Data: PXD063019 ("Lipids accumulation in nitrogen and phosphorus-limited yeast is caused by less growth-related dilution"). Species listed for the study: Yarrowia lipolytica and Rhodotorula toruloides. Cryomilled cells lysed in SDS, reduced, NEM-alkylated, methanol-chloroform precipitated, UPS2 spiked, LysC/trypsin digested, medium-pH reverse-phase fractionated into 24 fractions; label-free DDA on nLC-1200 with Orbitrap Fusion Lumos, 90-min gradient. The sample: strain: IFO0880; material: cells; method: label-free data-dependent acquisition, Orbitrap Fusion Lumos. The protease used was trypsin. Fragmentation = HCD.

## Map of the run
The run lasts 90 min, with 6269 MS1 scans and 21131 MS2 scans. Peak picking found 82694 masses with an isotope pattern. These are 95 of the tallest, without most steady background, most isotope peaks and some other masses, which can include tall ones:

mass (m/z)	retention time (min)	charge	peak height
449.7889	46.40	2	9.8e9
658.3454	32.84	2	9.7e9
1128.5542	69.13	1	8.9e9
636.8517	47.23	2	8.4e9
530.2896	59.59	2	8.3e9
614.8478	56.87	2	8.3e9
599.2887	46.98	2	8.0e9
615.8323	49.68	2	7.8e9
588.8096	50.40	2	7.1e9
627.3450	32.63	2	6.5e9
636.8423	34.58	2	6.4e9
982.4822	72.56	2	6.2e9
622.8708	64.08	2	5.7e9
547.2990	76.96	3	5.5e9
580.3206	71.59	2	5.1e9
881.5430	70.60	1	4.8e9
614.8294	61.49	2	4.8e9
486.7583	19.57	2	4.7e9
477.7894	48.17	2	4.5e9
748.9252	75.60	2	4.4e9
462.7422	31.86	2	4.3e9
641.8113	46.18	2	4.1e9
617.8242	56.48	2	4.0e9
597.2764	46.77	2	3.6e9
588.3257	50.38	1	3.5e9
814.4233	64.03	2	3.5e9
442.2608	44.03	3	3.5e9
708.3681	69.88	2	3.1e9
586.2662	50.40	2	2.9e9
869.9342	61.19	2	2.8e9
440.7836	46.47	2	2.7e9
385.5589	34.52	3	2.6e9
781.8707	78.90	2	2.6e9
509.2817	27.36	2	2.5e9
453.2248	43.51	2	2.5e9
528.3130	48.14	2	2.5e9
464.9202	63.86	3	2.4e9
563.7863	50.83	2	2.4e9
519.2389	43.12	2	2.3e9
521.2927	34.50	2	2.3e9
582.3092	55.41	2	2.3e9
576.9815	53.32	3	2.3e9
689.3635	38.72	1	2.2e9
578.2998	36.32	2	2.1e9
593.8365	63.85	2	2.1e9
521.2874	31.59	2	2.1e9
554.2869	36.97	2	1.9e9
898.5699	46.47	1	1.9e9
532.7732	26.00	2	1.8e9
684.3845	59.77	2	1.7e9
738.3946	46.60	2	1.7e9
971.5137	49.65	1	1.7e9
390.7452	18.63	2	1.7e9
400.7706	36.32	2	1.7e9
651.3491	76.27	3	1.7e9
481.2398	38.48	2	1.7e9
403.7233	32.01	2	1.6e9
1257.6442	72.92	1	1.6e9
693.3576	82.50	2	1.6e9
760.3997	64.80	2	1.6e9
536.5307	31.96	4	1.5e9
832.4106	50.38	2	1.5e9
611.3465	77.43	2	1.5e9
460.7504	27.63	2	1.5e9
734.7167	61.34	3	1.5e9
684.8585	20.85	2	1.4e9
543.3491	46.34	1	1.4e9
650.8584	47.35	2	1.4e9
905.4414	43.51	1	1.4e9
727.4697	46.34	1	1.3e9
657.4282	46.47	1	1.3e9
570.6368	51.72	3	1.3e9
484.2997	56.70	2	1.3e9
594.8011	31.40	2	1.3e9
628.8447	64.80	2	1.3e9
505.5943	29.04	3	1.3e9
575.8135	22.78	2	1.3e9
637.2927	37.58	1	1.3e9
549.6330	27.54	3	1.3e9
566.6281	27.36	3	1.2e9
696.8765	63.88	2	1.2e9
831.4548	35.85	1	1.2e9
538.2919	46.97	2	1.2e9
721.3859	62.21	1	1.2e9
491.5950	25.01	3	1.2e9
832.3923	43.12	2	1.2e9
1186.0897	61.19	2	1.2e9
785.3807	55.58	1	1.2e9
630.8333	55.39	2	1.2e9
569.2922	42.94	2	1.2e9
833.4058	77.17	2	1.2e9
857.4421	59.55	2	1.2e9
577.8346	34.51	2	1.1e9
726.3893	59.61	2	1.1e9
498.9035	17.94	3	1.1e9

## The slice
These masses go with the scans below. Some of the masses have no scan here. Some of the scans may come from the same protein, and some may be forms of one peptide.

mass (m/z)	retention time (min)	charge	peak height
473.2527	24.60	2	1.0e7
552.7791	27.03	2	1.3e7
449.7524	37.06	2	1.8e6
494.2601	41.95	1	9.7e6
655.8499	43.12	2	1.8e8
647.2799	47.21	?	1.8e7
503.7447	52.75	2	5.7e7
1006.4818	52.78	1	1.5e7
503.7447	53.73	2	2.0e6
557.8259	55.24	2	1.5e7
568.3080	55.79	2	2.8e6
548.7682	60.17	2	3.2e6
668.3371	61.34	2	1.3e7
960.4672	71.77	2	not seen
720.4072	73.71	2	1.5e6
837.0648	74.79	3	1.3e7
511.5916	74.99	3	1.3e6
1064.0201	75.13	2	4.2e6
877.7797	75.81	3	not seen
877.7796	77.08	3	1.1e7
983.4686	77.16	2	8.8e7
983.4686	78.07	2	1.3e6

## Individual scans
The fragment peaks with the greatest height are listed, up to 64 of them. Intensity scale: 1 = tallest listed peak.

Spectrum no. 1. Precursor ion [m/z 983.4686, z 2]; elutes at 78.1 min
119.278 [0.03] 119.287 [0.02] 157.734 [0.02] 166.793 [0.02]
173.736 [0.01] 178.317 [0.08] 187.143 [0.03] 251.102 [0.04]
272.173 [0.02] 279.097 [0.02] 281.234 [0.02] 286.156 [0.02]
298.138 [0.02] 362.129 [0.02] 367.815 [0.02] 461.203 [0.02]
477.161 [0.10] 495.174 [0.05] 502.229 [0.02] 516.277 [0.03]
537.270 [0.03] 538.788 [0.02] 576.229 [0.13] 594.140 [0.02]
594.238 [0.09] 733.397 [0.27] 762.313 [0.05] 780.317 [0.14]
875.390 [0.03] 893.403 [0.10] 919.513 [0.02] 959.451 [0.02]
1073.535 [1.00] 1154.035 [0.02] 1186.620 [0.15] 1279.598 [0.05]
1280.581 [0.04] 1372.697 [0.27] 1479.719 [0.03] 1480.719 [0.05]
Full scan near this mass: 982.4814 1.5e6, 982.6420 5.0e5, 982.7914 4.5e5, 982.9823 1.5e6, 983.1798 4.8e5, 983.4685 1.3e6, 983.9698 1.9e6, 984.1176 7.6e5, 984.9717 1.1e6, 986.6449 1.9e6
Possible identities:
1. DYDTVWIPQDPQGLYR, fairly high
From: FGENESH: predicted gene_3.244 protein (FGENESH: predicted gene_3.244, A0A0K3CBC3)
Assigned peaks: 251.102 (a2) | 279.097 (b2) | 286.156 (internal VW) | 477.161 (b4-18) | 495.174 (b4) | 502.229 (internal DTVW) | 537.270 (y9^2) | 576.229 (b5-18) | 594.238 (b5) | 733.397 (y6) | 762.313 (b6-18) | 780.317 (b6) | 875.390 (b7-18) | 893.403 (b7) | 959.451 (y8-17) | 1073.535 (y9) | 1186.620 (y10) | 1372.697 (y11)

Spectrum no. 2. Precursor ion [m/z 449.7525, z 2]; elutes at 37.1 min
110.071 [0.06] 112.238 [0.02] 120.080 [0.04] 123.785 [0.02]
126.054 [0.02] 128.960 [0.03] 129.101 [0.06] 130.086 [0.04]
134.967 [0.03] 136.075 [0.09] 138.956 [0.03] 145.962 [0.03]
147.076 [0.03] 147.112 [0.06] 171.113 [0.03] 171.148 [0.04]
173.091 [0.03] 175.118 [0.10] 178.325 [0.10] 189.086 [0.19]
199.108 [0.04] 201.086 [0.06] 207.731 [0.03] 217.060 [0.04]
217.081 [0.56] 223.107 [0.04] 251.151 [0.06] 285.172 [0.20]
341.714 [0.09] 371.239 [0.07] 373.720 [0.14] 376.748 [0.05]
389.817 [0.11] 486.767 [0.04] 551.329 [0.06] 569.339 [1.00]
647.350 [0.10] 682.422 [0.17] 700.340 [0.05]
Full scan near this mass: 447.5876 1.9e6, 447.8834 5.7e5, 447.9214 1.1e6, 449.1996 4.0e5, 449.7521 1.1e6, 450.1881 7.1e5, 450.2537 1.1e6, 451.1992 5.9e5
Possible identities:
1. SELPTPVR, low
From: DNA damage-binding protein CMR1 (FGENESH: predicted gene_7.409, A0A0K3CGR6), if the peptide is right
Assigned peaks: 171.113 (internal PT-28) | 175.118 (y1) | 189.086 (a2) | 199.108 (internal PT) | 217.081 (b2) | 285.172 (y5^2) | 341.714 (y6^2) | 371.239 (y3) | 551.329 (y5-18) | 569.339 (y5) | 682.422 (y6)

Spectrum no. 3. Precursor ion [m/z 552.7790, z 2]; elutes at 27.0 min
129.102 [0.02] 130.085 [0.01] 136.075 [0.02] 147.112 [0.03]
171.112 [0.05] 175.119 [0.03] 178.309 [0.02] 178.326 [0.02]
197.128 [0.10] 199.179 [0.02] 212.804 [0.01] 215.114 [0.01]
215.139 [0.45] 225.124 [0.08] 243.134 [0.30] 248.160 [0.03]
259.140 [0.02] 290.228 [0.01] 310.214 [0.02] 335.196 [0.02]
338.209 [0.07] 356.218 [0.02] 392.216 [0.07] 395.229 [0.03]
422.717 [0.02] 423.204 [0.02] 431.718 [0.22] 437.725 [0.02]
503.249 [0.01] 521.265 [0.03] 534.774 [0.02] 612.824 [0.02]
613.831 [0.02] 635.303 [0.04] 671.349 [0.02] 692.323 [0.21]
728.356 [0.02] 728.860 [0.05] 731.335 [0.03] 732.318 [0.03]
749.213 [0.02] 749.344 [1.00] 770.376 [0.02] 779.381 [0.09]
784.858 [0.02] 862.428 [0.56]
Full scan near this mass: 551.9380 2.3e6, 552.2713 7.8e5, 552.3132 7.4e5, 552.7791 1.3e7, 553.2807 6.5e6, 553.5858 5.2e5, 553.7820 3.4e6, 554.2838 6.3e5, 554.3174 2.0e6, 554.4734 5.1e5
Possible identities:
1. ELLGGNEGSTK, high
From: FGENESH: predicted gene_3.244 protein (FGENESH: predicted gene_3.244, A0A0K3CBC3)
Assigned peaks: 129.102 (y1-18) | 130.085 (y1-17) | 147.112 (y1) | 171.112 (internal LG) | 215.139 (a2) | 225.124 (b2-18) | 243.134 (b2) | 248.160 (y2) | 335.196 (y3) | 338.209 (b3-18) | 356.218 (b3) | 392.216 (y4) | 395.229 (b4-18) | 422.717 (y9-18^2) | 423.204 (y9-17^2) | 431.718 (y9^2) | 503.249 (y5-18) | 521.265 (y5) | 635.303 (y6) | 692.323 (y7) | 731.335 (y8-18) | 732.318 (y8-17) | 749.344 (y8) | 770.376 (b8) | 862.428 (y9)

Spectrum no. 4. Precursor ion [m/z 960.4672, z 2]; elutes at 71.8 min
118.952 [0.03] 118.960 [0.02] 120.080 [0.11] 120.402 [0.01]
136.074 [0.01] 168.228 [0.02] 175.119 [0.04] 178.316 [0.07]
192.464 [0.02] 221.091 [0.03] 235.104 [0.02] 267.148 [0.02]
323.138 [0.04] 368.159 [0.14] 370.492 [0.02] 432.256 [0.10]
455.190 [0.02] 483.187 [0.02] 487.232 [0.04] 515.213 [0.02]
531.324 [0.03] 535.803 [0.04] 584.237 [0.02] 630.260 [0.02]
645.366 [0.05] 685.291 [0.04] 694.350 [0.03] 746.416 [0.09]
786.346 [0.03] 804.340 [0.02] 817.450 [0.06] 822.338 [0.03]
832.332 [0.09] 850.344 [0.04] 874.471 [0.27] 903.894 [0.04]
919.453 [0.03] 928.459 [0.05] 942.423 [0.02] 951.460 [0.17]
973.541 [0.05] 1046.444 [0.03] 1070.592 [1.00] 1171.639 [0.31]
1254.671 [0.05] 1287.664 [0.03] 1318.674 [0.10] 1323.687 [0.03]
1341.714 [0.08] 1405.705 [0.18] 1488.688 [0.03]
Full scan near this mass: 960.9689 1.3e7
Possible identities:
1. YGFFSM[Oxidation]TPVGATNVGSIR, high
From: Phosphatidylserine decarboxylase proenzyme 1, mitochondrial (PSD1, A0A061BR56)
Assigned peaks: 120.080 (imm(F)) | 136.074 (imm(Y)) | 175.119 (y1) | 221.091 (b2) | 368.159 (b3) | 432.256 (y4) | 483.187 (internal FSM[Oxidation]T) | 531.324 (y5) | 535.803 (y11^2) | 645.366 (y6) | 694.350 (y14-18^2) | 746.416 (y7) | 786.346 (b7-64) | 817.450 (y8) | 832.332 (b7-18) | 850.344 (b7) | 874.471 (y9) | 951.460 (parent-18^2) | 973.541 (y10) | 1070.592 (y11) | 1171.639 (y12) | 1254.671 (y13-64) | 1318.674 (y13) | 1341.714 (y14-64) | 1405.705 (y14) | 1488.688 (b14)

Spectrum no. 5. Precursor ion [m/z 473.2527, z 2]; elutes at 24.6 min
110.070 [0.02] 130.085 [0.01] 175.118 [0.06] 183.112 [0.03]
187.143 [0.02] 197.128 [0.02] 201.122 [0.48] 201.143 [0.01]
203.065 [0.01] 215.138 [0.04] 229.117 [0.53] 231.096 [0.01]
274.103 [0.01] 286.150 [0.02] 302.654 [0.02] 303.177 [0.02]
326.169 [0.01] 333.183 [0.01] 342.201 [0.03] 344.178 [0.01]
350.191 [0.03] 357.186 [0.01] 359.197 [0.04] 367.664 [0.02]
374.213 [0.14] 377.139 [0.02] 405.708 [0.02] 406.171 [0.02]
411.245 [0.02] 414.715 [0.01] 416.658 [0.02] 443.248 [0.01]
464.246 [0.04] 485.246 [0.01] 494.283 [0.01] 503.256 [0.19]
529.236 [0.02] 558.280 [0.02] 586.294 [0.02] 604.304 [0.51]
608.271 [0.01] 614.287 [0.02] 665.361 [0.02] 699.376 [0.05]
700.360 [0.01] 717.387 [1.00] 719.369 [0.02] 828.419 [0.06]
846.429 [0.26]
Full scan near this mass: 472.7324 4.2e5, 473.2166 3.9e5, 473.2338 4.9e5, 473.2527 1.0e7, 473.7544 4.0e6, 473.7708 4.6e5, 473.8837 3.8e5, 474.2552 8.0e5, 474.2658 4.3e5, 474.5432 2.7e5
Possible identities:
1. VELTEAQR, high
From: DNA damage-binding protein CMR1 (FGENESH: predicted gene_7.409, A0A0K3CGR6)
Assigned peaks: 175.118 (y1) | 187.143 (internal LT-28) | 197.128 (internal LT-18) | 201.122 (a2) | 215.138 (internal LT) | 229.117 (b2) | 231.096 (internal TE) | 286.150 (y2-17) | 302.654 (y5^2) | 303.177 (y2) | 326.169 (internal ELT-18) | 342.201 (b3) | 344.178 (internal ELT) | 350.191 (y6-18^2) | 357.186 (y3-17) | 359.197 (y6^2) | 374.213 (y3) | 414.715 (y7-18^2) | 443.248 (b4) | 464.246 (parent-18^2) | 485.246 (y4-18) | 503.256 (y4) | 586.294 (y5-18) | 604.304 (y5) | 699.376 (y6-18) | 700.360 (y6-17) | 717.387 (y6) | 828.419 (y7-18) | 846.429 (y7)

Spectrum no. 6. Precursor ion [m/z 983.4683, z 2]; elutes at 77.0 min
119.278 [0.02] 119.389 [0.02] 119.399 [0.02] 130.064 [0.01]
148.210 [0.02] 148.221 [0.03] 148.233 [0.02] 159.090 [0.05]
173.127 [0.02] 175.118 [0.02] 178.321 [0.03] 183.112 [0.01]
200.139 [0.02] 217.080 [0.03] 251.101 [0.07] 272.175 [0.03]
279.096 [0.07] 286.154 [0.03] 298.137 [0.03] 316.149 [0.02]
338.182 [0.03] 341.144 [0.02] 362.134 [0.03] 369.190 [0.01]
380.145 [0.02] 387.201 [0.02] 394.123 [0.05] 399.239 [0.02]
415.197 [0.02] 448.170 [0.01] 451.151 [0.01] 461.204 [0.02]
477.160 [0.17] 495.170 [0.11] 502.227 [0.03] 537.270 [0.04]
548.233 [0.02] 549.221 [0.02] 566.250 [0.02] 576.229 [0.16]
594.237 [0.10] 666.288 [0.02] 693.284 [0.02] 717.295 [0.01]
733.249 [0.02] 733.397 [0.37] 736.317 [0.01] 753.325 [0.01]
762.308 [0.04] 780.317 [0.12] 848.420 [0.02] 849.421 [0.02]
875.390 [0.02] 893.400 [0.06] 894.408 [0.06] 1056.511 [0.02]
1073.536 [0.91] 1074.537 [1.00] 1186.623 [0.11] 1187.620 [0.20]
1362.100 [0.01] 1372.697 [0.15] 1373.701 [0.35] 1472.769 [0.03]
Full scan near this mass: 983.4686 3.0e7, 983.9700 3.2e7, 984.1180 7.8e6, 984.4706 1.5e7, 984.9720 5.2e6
The same precursor as scan 1. Shared peaks include that scan's b5, b6, b7, y6, y9, y9^2, y10 and y11.
Possible identities:
1. DYDTVWIPQDPQGLYR, high
From: FGENESH: predicted gene_3.244 protein (FGENESH: predicted gene_3.244, A0A0K3CBC3)
Assigned peaks: 159.090 (imm(W)) | 175.118 (y1) | 217.080 (internal DT) | 251.101 (a2) | 279.096 (b2) | 286.154 (internal VW) | 298.137 (internal DTV-18) | 316.149 (internal DTV) | 338.182 (y2) | 341.144 (internal PQD) | 362.134 (internal YDT-18) | 369.190 (internal TVW-18) | 380.145 (internal YDT) | 387.201 (internal TVW) | 394.123 (b3) | 399.239 (internal VWI) | 477.160 (b4-18) | 495.170 (b4) | 502.227 (internal DTVW) | 537.270 (y9^2) | 576.229 (b5-18) | 594.237 (b5) | 733.397 (y6) | 762.308 (b6-18) | 780.317 (b6) | 848.420 (y7) | 875.390 (b7-18) | 893.400 (b7) | 894.408 (b7 13C) | 1056.511 (y9-17) | 1073.536 (y9) | 1074.537 (y9 13C) | 1186.623 (y10) | 1372.697 (y11)

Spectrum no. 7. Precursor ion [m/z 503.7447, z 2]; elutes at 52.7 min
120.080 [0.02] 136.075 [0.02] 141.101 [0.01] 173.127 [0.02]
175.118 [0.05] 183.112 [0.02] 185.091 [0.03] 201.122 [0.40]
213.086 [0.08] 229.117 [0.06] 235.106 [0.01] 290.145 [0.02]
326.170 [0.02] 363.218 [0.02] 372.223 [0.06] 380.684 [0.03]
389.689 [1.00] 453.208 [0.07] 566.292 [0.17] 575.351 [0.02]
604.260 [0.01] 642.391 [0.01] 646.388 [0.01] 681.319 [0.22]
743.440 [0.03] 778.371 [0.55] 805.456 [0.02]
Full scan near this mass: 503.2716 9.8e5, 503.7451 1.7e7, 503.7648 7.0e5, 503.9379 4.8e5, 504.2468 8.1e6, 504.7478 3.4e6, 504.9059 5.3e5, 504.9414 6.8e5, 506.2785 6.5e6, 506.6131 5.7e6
Possible identities:
1. DLPDLYDR, high
From: FGENESH: predicted gene_3.244 protein (FGENESH: predicted gene_3.244, A0A0K3CBC3)
Assigned peaks: 136.075 (imm(Y)) | 175.118 (y1) | 185.091 (internal PD-28) | 201.122 (a2) | 213.086 (internal PD) | 229.117 (b2) | 290.145 (y2) | 326.170 (b3) | 380.684 (y6-18^2) | 389.689 (y6^2) | 453.208 (y3) | 566.292 (y4) | 604.260 (internal PDLYD) | 681.319 (y5) | 778.371 (y6)

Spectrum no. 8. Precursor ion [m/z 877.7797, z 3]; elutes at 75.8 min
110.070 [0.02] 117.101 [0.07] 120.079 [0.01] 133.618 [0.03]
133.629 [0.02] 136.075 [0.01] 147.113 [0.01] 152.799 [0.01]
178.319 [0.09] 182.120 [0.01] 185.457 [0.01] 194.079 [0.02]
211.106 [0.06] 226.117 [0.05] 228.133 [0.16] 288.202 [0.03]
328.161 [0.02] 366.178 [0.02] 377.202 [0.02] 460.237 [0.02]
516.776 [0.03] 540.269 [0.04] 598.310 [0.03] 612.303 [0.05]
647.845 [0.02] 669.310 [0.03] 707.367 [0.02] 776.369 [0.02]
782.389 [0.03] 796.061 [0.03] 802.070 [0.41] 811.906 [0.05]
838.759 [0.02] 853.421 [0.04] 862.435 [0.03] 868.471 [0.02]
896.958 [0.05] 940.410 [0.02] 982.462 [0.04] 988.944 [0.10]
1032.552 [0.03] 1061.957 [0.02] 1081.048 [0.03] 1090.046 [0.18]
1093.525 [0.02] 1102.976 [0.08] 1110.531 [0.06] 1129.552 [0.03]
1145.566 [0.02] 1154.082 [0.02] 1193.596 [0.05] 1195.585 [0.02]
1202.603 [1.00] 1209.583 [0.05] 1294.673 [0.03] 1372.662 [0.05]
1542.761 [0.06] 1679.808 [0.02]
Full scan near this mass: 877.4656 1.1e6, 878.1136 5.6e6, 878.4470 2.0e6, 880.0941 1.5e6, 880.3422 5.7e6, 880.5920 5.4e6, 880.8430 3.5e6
Possible identities:
1. VQPQGTIDLHGLYVQEAIEYTEK, high
From: BY PROTMAP: gi|342319659|gb|EGU11606.1| WD-repeat-containing protein [Rhodotorula glutinis ATCC 204091] (FGENESH: predicted gene_6.259, A0A0K3CJV1)
Assigned peaks: 110.070 (imm(H)) | 136.075 (imm(Y)) | 147.113 (y1) | 211.106 (b2-17) | 226.117 (internal QP) | 228.133 (b2) | 366.178 (internal DLH) | 377.202 (y3) | 540.269 (y4) | 669.310 (y5) | 707.367 (b7-17) | 782.389 (y6) | 802.070 (y21^3) | 853.421 (y7) | 896.958 (y15^2) | 982.462 (y8) | 1081.048 (y19-18^2) | 1090.046 (y19^2) | 1110.531 (y9) | 1129.552 (b11-17) | 1145.566 (y20-17^2) | 1154.082 (y20^2) | 1193.596 (y21-18^2) | 1202.603 (y21^2) | 1209.583 (y10) | 1372.662 (y11) | 1542.761 (y13) | 1679.808 (y14)

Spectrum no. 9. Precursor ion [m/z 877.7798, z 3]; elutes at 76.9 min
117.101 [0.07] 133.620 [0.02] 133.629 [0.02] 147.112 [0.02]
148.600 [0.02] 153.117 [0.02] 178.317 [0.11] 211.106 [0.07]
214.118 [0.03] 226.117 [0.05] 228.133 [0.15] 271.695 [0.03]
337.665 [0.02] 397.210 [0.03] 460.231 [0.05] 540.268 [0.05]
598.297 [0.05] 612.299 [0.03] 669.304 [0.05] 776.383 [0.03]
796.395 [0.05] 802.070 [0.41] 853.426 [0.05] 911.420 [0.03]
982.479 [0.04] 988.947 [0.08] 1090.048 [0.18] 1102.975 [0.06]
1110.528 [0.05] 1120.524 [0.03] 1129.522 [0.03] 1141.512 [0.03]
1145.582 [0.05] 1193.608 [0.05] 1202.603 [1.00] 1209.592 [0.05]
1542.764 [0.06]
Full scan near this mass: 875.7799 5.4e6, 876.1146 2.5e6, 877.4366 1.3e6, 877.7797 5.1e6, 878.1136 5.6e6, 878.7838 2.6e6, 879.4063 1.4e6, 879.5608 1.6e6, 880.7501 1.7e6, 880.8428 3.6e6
The same precursor as scan 8. Recurring here: that scan's y7, y8, y9, y10, y13, y19^2, y21^2 and y21^3.
Possible identities:
1. VQPQGTIDLHGLYVQEAIEYTEK, fairly high
From: BY PROTMAP: gi|342319659|gb|EGU11606.1| WD-repeat-containing protein [Rhodotorula glutinis ATCC 204091] (FGENESH: predicted gene_6.259, A0A0K3CJV1)
Assigned peaks: 147.112 (y1) | 211.106 (b2-17) | 226.117 (internal QP) | 228.133 (b2) | 540.268 (y4) | 612.299 (internal PQGTID) | 669.304 (y5) | 802.070 (y21^3) | 853.426 (y7) | 982.479 (y8) | 1090.048 (y19^2) | 1110.528 (y9) | 1145.582 (y20-17^2) | 1193.608 (y21-18^2) | 1202.603 (y21^2) | 1209.592 (y10) | 1542.764 (y13)

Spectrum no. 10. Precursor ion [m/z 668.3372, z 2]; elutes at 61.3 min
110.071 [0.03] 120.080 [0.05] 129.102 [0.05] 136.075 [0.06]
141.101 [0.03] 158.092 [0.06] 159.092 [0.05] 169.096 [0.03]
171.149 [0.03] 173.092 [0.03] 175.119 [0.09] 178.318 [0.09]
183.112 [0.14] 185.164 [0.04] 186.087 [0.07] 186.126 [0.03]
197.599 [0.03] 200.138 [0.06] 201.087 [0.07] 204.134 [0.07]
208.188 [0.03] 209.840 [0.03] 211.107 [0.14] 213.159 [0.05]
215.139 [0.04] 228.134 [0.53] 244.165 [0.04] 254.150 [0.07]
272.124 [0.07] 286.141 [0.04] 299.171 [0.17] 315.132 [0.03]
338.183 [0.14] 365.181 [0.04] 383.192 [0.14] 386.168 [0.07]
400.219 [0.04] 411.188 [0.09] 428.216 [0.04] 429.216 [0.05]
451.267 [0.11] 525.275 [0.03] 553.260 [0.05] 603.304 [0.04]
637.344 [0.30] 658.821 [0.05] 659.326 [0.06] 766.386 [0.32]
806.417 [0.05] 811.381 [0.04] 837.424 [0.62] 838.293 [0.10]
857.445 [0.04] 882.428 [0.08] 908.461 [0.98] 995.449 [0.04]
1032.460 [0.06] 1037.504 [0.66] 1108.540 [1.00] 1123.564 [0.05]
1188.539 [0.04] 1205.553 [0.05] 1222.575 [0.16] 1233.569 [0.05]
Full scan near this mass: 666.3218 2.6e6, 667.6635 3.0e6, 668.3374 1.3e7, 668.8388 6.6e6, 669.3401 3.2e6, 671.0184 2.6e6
Possible identities:
1. LNAEAAEWIYR, high
From: BY PROTMAP: gi|342319659|gb|EGU11606.1| WD-repeat-containing protein [Rhodotorula glutinis ATCC 204091] (FGENESH: predicted gene_6.259, A0A0K3CJV1)
Assigned peaks: 136.075 (imm(Y)) | 158.092 (y1-17) | 159.092 (imm(W)) | 173.092 (internal AE-28) | 175.119 (y1) | 186.087 (internal NA) | 200.138 (a2) | 201.087 (internal AE) | 211.107 (b2-17) | 228.134 (b2) | 272.124 (internal AEA) | 299.171 (b3) | 315.132 (internal NAE) | 338.183 (y2) | 386.168 (internal NAEA) | 400.219 (a4) | 411.188 (b4-17) | 428.216 (b4) | 451.267 (y3) | 553.260 (b6-17) | 637.344 (y4) | 659.326 (parent-18^2) | 766.386 (y5) | 837.424 (y6) | 908.461 (y7) | 1037.504 (y8) | 1108.540 (y9) | 1205.553 (y10-17) | 1222.575 (y10)

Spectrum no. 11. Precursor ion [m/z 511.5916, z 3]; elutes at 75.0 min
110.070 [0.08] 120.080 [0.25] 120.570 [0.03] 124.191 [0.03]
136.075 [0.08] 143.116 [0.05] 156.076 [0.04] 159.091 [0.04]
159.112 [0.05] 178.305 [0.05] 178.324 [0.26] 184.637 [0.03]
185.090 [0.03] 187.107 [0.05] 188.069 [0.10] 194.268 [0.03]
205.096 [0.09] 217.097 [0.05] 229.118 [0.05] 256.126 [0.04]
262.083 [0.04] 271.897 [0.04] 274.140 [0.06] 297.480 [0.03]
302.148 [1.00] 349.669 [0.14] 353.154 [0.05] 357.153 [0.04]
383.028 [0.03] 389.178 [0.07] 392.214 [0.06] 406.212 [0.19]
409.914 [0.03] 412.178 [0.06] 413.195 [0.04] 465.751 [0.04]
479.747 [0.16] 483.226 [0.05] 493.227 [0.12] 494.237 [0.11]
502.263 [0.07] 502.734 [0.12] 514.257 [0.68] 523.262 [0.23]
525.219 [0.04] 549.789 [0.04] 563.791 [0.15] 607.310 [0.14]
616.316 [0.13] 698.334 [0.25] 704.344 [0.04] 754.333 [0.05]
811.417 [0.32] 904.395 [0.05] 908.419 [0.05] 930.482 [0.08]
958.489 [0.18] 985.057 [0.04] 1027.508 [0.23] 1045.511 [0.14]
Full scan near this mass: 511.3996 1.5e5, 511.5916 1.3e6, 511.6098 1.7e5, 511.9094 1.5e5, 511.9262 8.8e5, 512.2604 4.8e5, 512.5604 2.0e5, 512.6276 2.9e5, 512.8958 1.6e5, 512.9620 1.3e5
Possible identities:
1. RHFAGELFSVSPW, high
From: Phosphatidylserine decarboxylase proenzyme 1, mitochondrial (PSD1, A0A061BR56)
Assigned peaks: 110.070 (imm(H)) | 120.080 (imm(F)) | 159.091 (imm(W)) | 159.112 (internal SV-28) | 185.090 (internal SP) | 187.107 (internal SV) | 205.096 (y1) | 256.126 (internal SVS-18) | 274.140 (internal SVS) | 302.148 (y2) | 349.669 (b6^2) | 389.178 (y3) | 406.212 (b7^2) | 479.747 (b8^2) | 514.257 (b9-18^2) | 523.262 (b9^2) | 563.791 (b10-18^2) | 607.310 (b11-18^2) | 616.316 (b11^2) | 698.334 (b6) | 704.344 (y6-18) | 811.417 (b7) | 958.489 (b8) | 1027.508 (b9-18) | 1045.511 (b9)

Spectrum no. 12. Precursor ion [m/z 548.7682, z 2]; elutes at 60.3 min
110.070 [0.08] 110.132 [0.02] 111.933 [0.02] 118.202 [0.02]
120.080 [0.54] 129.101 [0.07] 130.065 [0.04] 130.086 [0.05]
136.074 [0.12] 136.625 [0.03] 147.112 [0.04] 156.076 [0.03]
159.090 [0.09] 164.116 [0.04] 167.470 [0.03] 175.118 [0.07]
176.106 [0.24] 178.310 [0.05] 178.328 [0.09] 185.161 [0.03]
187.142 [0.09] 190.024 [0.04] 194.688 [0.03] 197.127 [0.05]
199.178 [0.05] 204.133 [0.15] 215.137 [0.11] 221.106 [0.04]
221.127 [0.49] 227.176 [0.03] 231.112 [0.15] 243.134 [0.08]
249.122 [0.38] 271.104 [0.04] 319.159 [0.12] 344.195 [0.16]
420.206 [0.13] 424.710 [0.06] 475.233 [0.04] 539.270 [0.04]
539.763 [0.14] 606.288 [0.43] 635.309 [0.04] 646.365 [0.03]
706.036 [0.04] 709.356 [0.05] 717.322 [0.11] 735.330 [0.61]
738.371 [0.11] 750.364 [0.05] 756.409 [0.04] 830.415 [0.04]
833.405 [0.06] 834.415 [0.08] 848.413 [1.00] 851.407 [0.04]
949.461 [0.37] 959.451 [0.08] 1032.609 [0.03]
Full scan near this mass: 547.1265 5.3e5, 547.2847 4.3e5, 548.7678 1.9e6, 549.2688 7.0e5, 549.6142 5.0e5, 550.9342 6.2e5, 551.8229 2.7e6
Possible identities:
1. FTIEWTDGK, high
From: DNA damage-binding protein CMR1 (FGENESH: predicted gene_7.409, A0A0K3CGR6)
Assigned peaks: 120.080 (imm(F)) | 129.101 (y1-18) | 130.086 (y1-17) | 147.112 (y1) | 159.090 (imm(W)) | 187.142 (internal TI-28) | 197.127 (internal TI-18) | 204.133 (y2) | 215.137 (internal TI) | 221.127 (a2) | 231.112 (b2-18) | 243.134 (internal IE) | 249.122 (b2) | 319.159 (y3) | 344.195 (b3-18) | 420.206 (y4) | 424.710 (y7^2) | 475.233 (y8^2) | 539.763 (parent-18^2) | 606.288 (y5) | 717.322 (y6-18) | 735.330 (y6) | 848.413 (y7) | 949.461 (y8)

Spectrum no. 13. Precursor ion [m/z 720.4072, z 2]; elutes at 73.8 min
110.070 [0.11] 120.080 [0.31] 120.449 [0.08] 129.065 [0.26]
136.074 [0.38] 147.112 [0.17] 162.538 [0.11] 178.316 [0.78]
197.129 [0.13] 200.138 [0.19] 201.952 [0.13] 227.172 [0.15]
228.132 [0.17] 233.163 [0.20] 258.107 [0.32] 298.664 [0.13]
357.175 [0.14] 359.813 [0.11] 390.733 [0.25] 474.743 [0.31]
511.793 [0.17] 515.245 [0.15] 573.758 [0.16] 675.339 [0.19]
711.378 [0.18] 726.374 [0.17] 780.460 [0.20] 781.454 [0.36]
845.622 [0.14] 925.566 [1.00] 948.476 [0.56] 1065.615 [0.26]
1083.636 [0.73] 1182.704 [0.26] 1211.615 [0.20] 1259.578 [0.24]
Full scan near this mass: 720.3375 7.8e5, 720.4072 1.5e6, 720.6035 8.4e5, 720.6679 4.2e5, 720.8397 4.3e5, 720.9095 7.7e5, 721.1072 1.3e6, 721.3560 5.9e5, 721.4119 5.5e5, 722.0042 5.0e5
Possible identities:
1. GAEVGTPVLLELGGK, fairly high
From: Meiotic sister-chromatid recombination aldehyde dehydrogenase (AAT19DRAFT_10657, A0A2S9ZZE0)
Assigned peaks: 129.065 (b2) | 147.112 (y1) | 228.132 (internal LGG) | 258.107 (b3) | 357.175 (b4) | 515.245 (b6) | 925.566 (y9) | 1083.636 (y11) | 1182.704 (y12)

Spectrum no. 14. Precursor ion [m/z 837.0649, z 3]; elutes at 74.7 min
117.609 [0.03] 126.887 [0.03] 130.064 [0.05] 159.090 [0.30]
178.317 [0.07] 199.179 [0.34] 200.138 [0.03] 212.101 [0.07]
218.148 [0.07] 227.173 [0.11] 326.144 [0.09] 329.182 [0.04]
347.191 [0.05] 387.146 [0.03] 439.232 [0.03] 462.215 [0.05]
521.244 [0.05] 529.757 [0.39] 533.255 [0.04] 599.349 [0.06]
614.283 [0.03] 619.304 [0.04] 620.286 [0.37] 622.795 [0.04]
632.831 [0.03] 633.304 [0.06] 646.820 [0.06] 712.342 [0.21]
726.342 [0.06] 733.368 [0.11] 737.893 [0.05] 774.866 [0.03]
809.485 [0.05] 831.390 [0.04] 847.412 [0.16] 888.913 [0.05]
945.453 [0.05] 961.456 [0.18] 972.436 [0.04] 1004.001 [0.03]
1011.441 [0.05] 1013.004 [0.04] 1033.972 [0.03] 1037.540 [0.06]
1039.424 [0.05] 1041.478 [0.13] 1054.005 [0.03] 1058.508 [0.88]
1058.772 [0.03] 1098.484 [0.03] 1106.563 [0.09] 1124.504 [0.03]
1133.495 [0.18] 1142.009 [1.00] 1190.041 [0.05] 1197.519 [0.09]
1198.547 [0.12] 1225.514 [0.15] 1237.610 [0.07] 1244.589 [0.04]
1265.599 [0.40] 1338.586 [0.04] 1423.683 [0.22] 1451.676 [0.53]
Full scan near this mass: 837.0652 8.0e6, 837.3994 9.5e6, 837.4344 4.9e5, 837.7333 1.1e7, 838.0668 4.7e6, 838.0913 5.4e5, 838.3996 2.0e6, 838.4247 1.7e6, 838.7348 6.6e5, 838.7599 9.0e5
Possible identities:
1. LISERPLC[Nethylmaleimide]C[Nethylmaleimide]WPNNISADEAK, high
From: SET domain-containing protein (AAT19DRAFT_13616, A0A2T0AC28)
Assigned peaks: 159.090 (imm(W)) | 199.179 (a2) | 200.138 (y2-18) | 212.101 (internal PN) | 218.148 (y2) | 227.173 (b2) | 326.144 (internal PNN) | 329.182 (y3-18) | 347.191 (y3) | 462.215 (y4) | 521.244 (y10-17^2) | 529.757 (y10^2) | 533.255 (y5) | 599.349 (b5) | 614.283 (y11-17^2) | 620.286 (y6) | 622.795 (y11^2) | 633.304 (b9^2) | 726.342 (b10^2) | 733.368 (y7) | 774.866 (b11^2) | 809.485 (b7) | 831.390 (parent-17^3) | 847.412 (y8) | 888.913 (b13^2) | 945.453 (b14^2) | 961.456 (y9) | 1033.972 (y16^2) | 1037.540 (b8) | 1041.478 (y10-17) | 1058.508 (y10) | 1098.484 (y17^2) | 1133.495 (y18-17^2) | 1142.009 (y18^2) | 1190.041 (y19-17^2) | 1198.547 (y19^2) | 1237.610 (a9) | 1244.589 (y11) | 1265.599 (b9) | 1423.683 (a10) | 1451.676 (b10)

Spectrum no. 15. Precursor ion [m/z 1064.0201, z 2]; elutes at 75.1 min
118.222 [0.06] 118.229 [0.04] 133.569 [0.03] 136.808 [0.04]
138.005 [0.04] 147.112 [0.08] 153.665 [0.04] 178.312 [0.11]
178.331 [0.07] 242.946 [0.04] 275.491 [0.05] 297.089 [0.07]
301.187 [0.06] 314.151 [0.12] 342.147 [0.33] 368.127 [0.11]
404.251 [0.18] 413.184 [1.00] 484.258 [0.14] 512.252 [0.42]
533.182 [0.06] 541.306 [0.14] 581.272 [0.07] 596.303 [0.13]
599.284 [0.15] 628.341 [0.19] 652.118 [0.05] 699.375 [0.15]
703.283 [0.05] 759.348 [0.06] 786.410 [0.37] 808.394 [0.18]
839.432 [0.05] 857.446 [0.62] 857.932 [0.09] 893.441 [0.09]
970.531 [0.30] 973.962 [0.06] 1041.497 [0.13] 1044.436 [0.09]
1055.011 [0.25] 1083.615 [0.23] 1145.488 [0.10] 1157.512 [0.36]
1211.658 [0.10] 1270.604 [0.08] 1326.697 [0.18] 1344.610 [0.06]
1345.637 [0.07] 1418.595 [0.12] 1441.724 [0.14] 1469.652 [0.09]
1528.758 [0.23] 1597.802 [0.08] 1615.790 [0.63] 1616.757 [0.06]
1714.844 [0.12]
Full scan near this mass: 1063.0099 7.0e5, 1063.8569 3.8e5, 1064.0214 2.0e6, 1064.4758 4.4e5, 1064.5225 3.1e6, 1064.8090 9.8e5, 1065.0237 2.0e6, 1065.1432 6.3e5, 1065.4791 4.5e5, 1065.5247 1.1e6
Possible identities:
1. C[Nethylmaleimide]LAVSSDDQLIASASHGSLK, high
From: BY PROTMAP: gi|342319659|gb|EGU11606.1| WD-repeat-containing protein [Rhodotorula glutinis ATCC 204091] (FGENESH: predicted gene_6.259, A0A0K3CJV1)
Assigned peaks: 147.112 (y1) | 314.151 (a2) | 342.147 (b2) | 404.251 (y4) | 413.184 (b3) | 484.258 (a4) | 512.252 (b4) | 541.306 (y5) | 581.272 (b5-18) | 599.284 (b5) | 628.341 (y6) | 699.375 (y7) | 786.410 (y8) | 808.394 (y16^2) | 839.432 (y9-18) | 857.446 (y9) | 857.932 (y17^2) | 893.441 (y18^2) | 970.531 (y10) | 1044.436 (b9) | 1055.011 (parent-18^2) | 1083.615 (y11) | 1157.512 (b10) | 1211.658 (y12) | 1270.604 (b11) | 1326.697 (y13) | 1441.724 (y14) | 1528.758 (y15) | 1615.790 (y16) | 1714.844 (y17)

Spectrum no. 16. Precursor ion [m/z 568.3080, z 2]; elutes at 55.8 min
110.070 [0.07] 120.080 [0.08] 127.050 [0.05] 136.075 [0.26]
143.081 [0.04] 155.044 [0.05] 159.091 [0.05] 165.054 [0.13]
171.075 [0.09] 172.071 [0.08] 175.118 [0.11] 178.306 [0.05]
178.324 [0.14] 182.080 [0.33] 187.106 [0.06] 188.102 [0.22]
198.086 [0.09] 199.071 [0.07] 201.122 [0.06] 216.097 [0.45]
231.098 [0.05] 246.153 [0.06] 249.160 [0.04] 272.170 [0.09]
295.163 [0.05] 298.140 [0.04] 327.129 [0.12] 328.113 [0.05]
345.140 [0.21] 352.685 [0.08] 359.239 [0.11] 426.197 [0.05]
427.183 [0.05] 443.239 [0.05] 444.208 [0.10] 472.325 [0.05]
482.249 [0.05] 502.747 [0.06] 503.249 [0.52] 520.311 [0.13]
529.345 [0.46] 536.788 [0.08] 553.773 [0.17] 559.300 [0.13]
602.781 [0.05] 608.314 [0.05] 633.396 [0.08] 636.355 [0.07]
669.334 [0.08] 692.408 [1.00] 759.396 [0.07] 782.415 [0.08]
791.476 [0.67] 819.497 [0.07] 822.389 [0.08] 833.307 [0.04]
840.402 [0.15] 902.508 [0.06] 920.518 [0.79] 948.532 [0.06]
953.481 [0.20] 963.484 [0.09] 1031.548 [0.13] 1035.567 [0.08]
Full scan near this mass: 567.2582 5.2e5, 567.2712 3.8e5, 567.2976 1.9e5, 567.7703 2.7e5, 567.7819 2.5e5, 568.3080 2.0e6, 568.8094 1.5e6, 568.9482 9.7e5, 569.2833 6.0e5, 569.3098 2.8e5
Possible identities:
1. NTEVYGLLAR, high
From: Alkaline-phosphatase-like, core domain-containing protein (FGENESH: predicted gene_6.140, A0A0K3CFL9)
Assigned peaks: 136.075 (imm(Y)) | 175.118 (y1) | 188.102 (a2) | 198.086 (b2-18) | 199.071 (b2-17) | 216.097 (b2) | 231.098 (internal TE) | 246.153 (y2) | 327.129 (b3-18) | 328.113 (b3-17) | 345.140 (b3) | 359.239 (y3) | 426.197 (b4-18) | 427.183 (b4-17) | 444.208 (b4) | 472.325 (y4) | 529.345 (y5) | 559.300 (parent-18^2) | 692.408 (y6) | 791.476 (y7) | 902.508 (y8-18) | 920.518 (y8)

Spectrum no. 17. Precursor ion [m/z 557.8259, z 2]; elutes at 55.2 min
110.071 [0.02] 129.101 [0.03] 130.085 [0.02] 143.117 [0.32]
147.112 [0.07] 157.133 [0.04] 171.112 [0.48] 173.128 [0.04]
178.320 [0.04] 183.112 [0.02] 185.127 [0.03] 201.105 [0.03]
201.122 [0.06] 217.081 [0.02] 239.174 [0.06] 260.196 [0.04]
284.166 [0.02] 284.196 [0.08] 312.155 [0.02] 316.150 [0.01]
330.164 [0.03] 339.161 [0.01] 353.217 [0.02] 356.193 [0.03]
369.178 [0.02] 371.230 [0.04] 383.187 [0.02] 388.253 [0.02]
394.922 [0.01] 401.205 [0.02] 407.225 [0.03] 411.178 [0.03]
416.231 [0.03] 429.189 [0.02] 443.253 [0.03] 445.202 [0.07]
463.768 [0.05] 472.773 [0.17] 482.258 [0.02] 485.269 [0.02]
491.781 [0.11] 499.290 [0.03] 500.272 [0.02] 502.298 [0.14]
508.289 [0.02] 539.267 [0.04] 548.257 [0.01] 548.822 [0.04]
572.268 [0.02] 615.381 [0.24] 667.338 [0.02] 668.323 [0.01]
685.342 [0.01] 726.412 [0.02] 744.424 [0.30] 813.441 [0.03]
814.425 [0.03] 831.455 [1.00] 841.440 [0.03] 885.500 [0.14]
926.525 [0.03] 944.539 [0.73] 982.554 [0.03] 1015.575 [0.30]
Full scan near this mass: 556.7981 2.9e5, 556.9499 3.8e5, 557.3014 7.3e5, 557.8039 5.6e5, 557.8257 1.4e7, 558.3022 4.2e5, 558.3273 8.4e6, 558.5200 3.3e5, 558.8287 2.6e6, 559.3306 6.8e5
Possible identities:
1. VALSELNQLK, high
From: Ribosome production factor 2 homolog (FGENESH: predicted gene_7.414, A0A0K3CGS0)
Assigned peaks: 129.101 (y1-18) | 130.085 (y1-17) | 143.117 (a2) | 147.112 (y1) | 157.133 (internal AL-28) | 171.112 (b2) | 173.128 (internal LS-28) | 183.112 (internal LS-18) | 185.127 (internal AL) | 201.122 (internal LS) | 217.081 (internal SE) | 260.196 (y2) | 284.196 (b3) | 312.155 (internal LSE-18) | 330.164 (internal LSE) | 353.217 (b4-18) | 356.193 (internal LNQ) | 371.230 (b4) | 388.253 (y3) | 401.205 (internal ALSE) | 407.225 (y7-18^2) | 416.231 (y7^2) | 463.768 (y8-18^2) | 472.773 (y8^2) | 482.258 (b5-18) | 485.269 (y4-17) | 499.290 (y9-18^2) | 500.272 (b5) | 502.298 (y4) | 508.289 (y9^2) | 548.822 (parent-18^2) | 615.381 (y5) | 726.412 (y6-18) | 744.424 (y6) | 813.441 (y7-18) | 814.425 (y7-17) | 831.455 (y7) | 926.525 (y8-18) | 944.539 (y8) | 1015.575 (y9)

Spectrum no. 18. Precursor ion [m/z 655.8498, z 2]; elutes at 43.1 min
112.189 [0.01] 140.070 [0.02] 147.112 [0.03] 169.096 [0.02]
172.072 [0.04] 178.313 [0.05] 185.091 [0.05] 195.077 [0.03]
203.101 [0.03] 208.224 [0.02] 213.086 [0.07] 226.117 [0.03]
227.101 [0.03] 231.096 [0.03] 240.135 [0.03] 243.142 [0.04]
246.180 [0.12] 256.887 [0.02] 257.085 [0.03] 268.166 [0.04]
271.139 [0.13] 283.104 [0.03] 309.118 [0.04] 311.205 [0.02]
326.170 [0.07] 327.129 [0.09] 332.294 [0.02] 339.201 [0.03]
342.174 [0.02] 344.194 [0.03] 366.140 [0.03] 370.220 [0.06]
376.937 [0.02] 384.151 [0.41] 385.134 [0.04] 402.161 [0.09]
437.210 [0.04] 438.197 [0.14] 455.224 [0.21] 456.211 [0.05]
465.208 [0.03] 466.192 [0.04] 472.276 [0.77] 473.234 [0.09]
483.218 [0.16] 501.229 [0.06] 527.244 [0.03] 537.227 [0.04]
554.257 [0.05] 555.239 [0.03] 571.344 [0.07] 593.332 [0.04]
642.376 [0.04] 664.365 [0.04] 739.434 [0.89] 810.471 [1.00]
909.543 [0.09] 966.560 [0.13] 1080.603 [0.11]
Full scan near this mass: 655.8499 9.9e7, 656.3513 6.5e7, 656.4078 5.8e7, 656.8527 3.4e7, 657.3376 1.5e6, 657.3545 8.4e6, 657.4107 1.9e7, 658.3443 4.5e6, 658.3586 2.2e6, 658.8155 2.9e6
Possible identities:
1. ETNGVAPAVPEVK, high
From: Methionine aminopeptidase 2 (FGENESH: predicted gene_1.464, A0A0K3C6Y3)
Assigned peaks: 147.112 (y1) | 169.096 (internal AP) | 172.072 (internal NG) | 203.101 (a2) | 213.086 (b2-18) | 227.101 (internal PE) | 231.096 (b2) | 240.135 (internal APA) | 246.180 (y2) | 268.166 (internal VAP) | 271.139 (internal NGV) | 326.170 (internal VPE) | 327.129 (b3-18) | 339.201 (internal VAPA) | 342.174 (internal NGVA) | 370.220 (y7^2) | 384.151 (b4-18) | 385.134 (b4-17) | 402.161 (b4) | 472.276 (y4) | 473.234 (a5) | 483.218 (b5-18) | 501.229 (b5) | 554.257 (b6-18) | 555.239 (b6-17) | 571.344 (y5) | 593.332 (internal PAVPEV) | 642.376 (y6) | 739.434 (y7) | 810.471 (y8) | 909.543 (y9) | 966.560 (y10) | 1080.603 (y11)

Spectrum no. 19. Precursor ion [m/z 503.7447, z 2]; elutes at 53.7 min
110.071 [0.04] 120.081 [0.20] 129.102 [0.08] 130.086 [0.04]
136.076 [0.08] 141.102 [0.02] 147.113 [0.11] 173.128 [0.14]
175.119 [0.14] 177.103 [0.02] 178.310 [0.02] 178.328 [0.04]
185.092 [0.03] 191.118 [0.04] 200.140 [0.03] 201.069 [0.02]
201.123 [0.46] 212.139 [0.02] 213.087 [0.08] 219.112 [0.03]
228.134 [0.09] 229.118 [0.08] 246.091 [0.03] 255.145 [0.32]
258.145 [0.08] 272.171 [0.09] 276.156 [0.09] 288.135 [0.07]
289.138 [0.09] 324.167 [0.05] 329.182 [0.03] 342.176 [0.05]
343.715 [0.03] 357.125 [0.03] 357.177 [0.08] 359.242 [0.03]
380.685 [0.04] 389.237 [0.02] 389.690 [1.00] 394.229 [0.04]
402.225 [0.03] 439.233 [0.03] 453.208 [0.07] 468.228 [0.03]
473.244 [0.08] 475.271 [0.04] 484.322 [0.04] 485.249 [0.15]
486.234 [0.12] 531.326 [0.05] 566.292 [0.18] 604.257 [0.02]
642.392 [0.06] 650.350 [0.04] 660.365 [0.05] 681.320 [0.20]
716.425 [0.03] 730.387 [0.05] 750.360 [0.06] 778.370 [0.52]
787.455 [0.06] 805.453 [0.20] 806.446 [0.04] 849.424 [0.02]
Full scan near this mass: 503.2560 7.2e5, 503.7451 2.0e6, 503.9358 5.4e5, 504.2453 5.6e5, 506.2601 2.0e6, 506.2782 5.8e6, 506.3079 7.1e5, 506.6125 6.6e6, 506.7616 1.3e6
The same precursor as scan 7. The peaks in common include that scan's b2, y1, y3, y4, y5, y6 and y6^2.
Possible identities:
1. DLPDLYDR, high
From: FGENESH: predicted gene_3.244 protein (FGENESH: predicted gene_3.244, A0A0K3CBC3)
Assigned peaks: 136.076 (imm(Y)) | 175.119 (y1) | 185.092 (internal PD-28) | 201.123 (a2) | 213.087 (internal PD) | 229.118 (b2) | 380.685 (y6-18^2) | 389.690 (y6^2) | 453.208 (y3) | 566.292 (y4) | 604.257 (internal PDLYD) | 681.320 (y5) | 778.370 (y6)

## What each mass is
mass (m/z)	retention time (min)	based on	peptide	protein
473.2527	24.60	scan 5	VELTEAQR	DNA damage-binding protein CMR1 (A0A0K3CGR6)
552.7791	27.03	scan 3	ELLGGNEGSTK	FGENESH: predicted gene_3.244 protein (A0A0K3CBC3)
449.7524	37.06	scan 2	SELPTPVR (uncertain)	DNA damage-binding protein CMR1 (A0A0K3CGR6), if the peptide is right
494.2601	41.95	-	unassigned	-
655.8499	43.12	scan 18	ETNGVAPAVPEVK	Methionine aminopeptidase 2 (A0A0K3C6Y3)
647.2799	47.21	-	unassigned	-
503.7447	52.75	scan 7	DLPDLYDR	FGENESH: predicted gene_3.244 protein (A0A0K3CBC3)
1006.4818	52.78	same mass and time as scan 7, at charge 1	DLPDLYDR	FGENESH: predicted gene_3.244 protein (A0A0K3CBC3)
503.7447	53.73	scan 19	DLPDLYDR	FGENESH: predicted gene_3.244 protein (A0A0K3CBC3)
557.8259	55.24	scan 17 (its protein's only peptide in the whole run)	VALSELNQLK	Ribosome production factor 2 homolog (A0A0K3CGS0) (rests on one peptide)
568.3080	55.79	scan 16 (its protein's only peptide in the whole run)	NTEVYGLLAR	Alkaline-phosphatase-like, core domain-containing protein (A0A0K3CFL9) (rests on one peptide)
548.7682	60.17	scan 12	FTIEWTDGK	DNA damage-binding protein CMR1 (A0A0K3CGR6)
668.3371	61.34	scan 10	LNAEAAEWIYR	BY PROTMAP: gi|342319659|gb|EGU11606.1| WD-repeat-containing protein [Rhodotorula glutinis ATCC 204091] (A0A0K3CJV1)
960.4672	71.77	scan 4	YGFFSM[Oxidation]TPVGATNVGSIR	PSD1
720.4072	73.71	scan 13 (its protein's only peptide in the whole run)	GAEVGTPVLLELGGK	Meiotic sister-chromatid recombination aldehyde dehydrogenase (A0A2S9ZZE0) (rests on one peptide)
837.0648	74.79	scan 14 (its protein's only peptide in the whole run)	LISERPLC[Nethylmaleimide]C[Nethylmaleimide]WPNNISADEAK	SET domain-containing protein (A0A2T0AC28) (rests on one peptide)
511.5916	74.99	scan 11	RHFAGELFSVSPW	PSD1
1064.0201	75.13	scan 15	C[Nethylmaleimide]LAVSSDDQLIASASHGSLK	BY PROTMAP: gi|342319659|gb|EGU11606.1| WD-repeat-containing protein [Rhodotorula glutinis ATCC 204091] (A0A0K3CJV1)
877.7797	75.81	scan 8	VQPQGTIDLHGLYVQEAIEYTEK	BY PROTMAP: gi|342319659|gb|EGU11606.1| WD-repeat-containing protein [Rhodotorula glutinis ATCC 204091] (A0A0K3CJV1)
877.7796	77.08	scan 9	VQPQGTIDLHGLYVQEAIEYTEK	BY PROTMAP: gi|342319659|gb|EGU11606.1| WD-repeat-containing protein [Rhodotorula glutinis ATCC 204091] (A0A0K3CJV1)
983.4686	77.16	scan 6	DYDTVWIPQDPQGLYR	FGENESH: predicted gene_3.244 protein (A0A0K3CBC3)
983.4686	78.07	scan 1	DYDTVWIPQDPQGLYR	FGENESH: predicted gene_3.244 protein (A0A0K3CBC3)

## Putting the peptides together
- Scans 1, 3, 6, 7 and 19: 3 peptides of FGENESH: predicted gene_3.244 protein (FGENESH: predicted gene_3.244, A0A0K3CBC3). These scans cover residues 250-257, 348-358 and 833-848 of its 891 residues.
- Scans 4 and 11: 2 peptides of Phosphatidylserine decarboxylase proenzyme 1, mitochondrial (PSD1, A0A061BR56). These scans cover residues 429-441 and 464-481 of its 565 residues.
- Scans 5 and 12: 2 peptides of DNA damage-binding protein CMR1 (FGENESH: predicted gene_7.409, A0A0K3CGR6). These scans cover residues 885-893 and 1149-1156 of its 1583 residues. Scan 2 may belong here too.
- Scans 8, 9, 10 and 15: 3 peptides of BY PROTMAP: gi|342319659|gb|EGU11606.1| WD-repeat-containing protein [Rhodotorula glutinis ATCC 204091] (FGENESH: predicted gene_6.259, A0A0K3CJV1). These scans cover residues 462-481, 1347-1357 and 1362-1384 of its 2125 residues.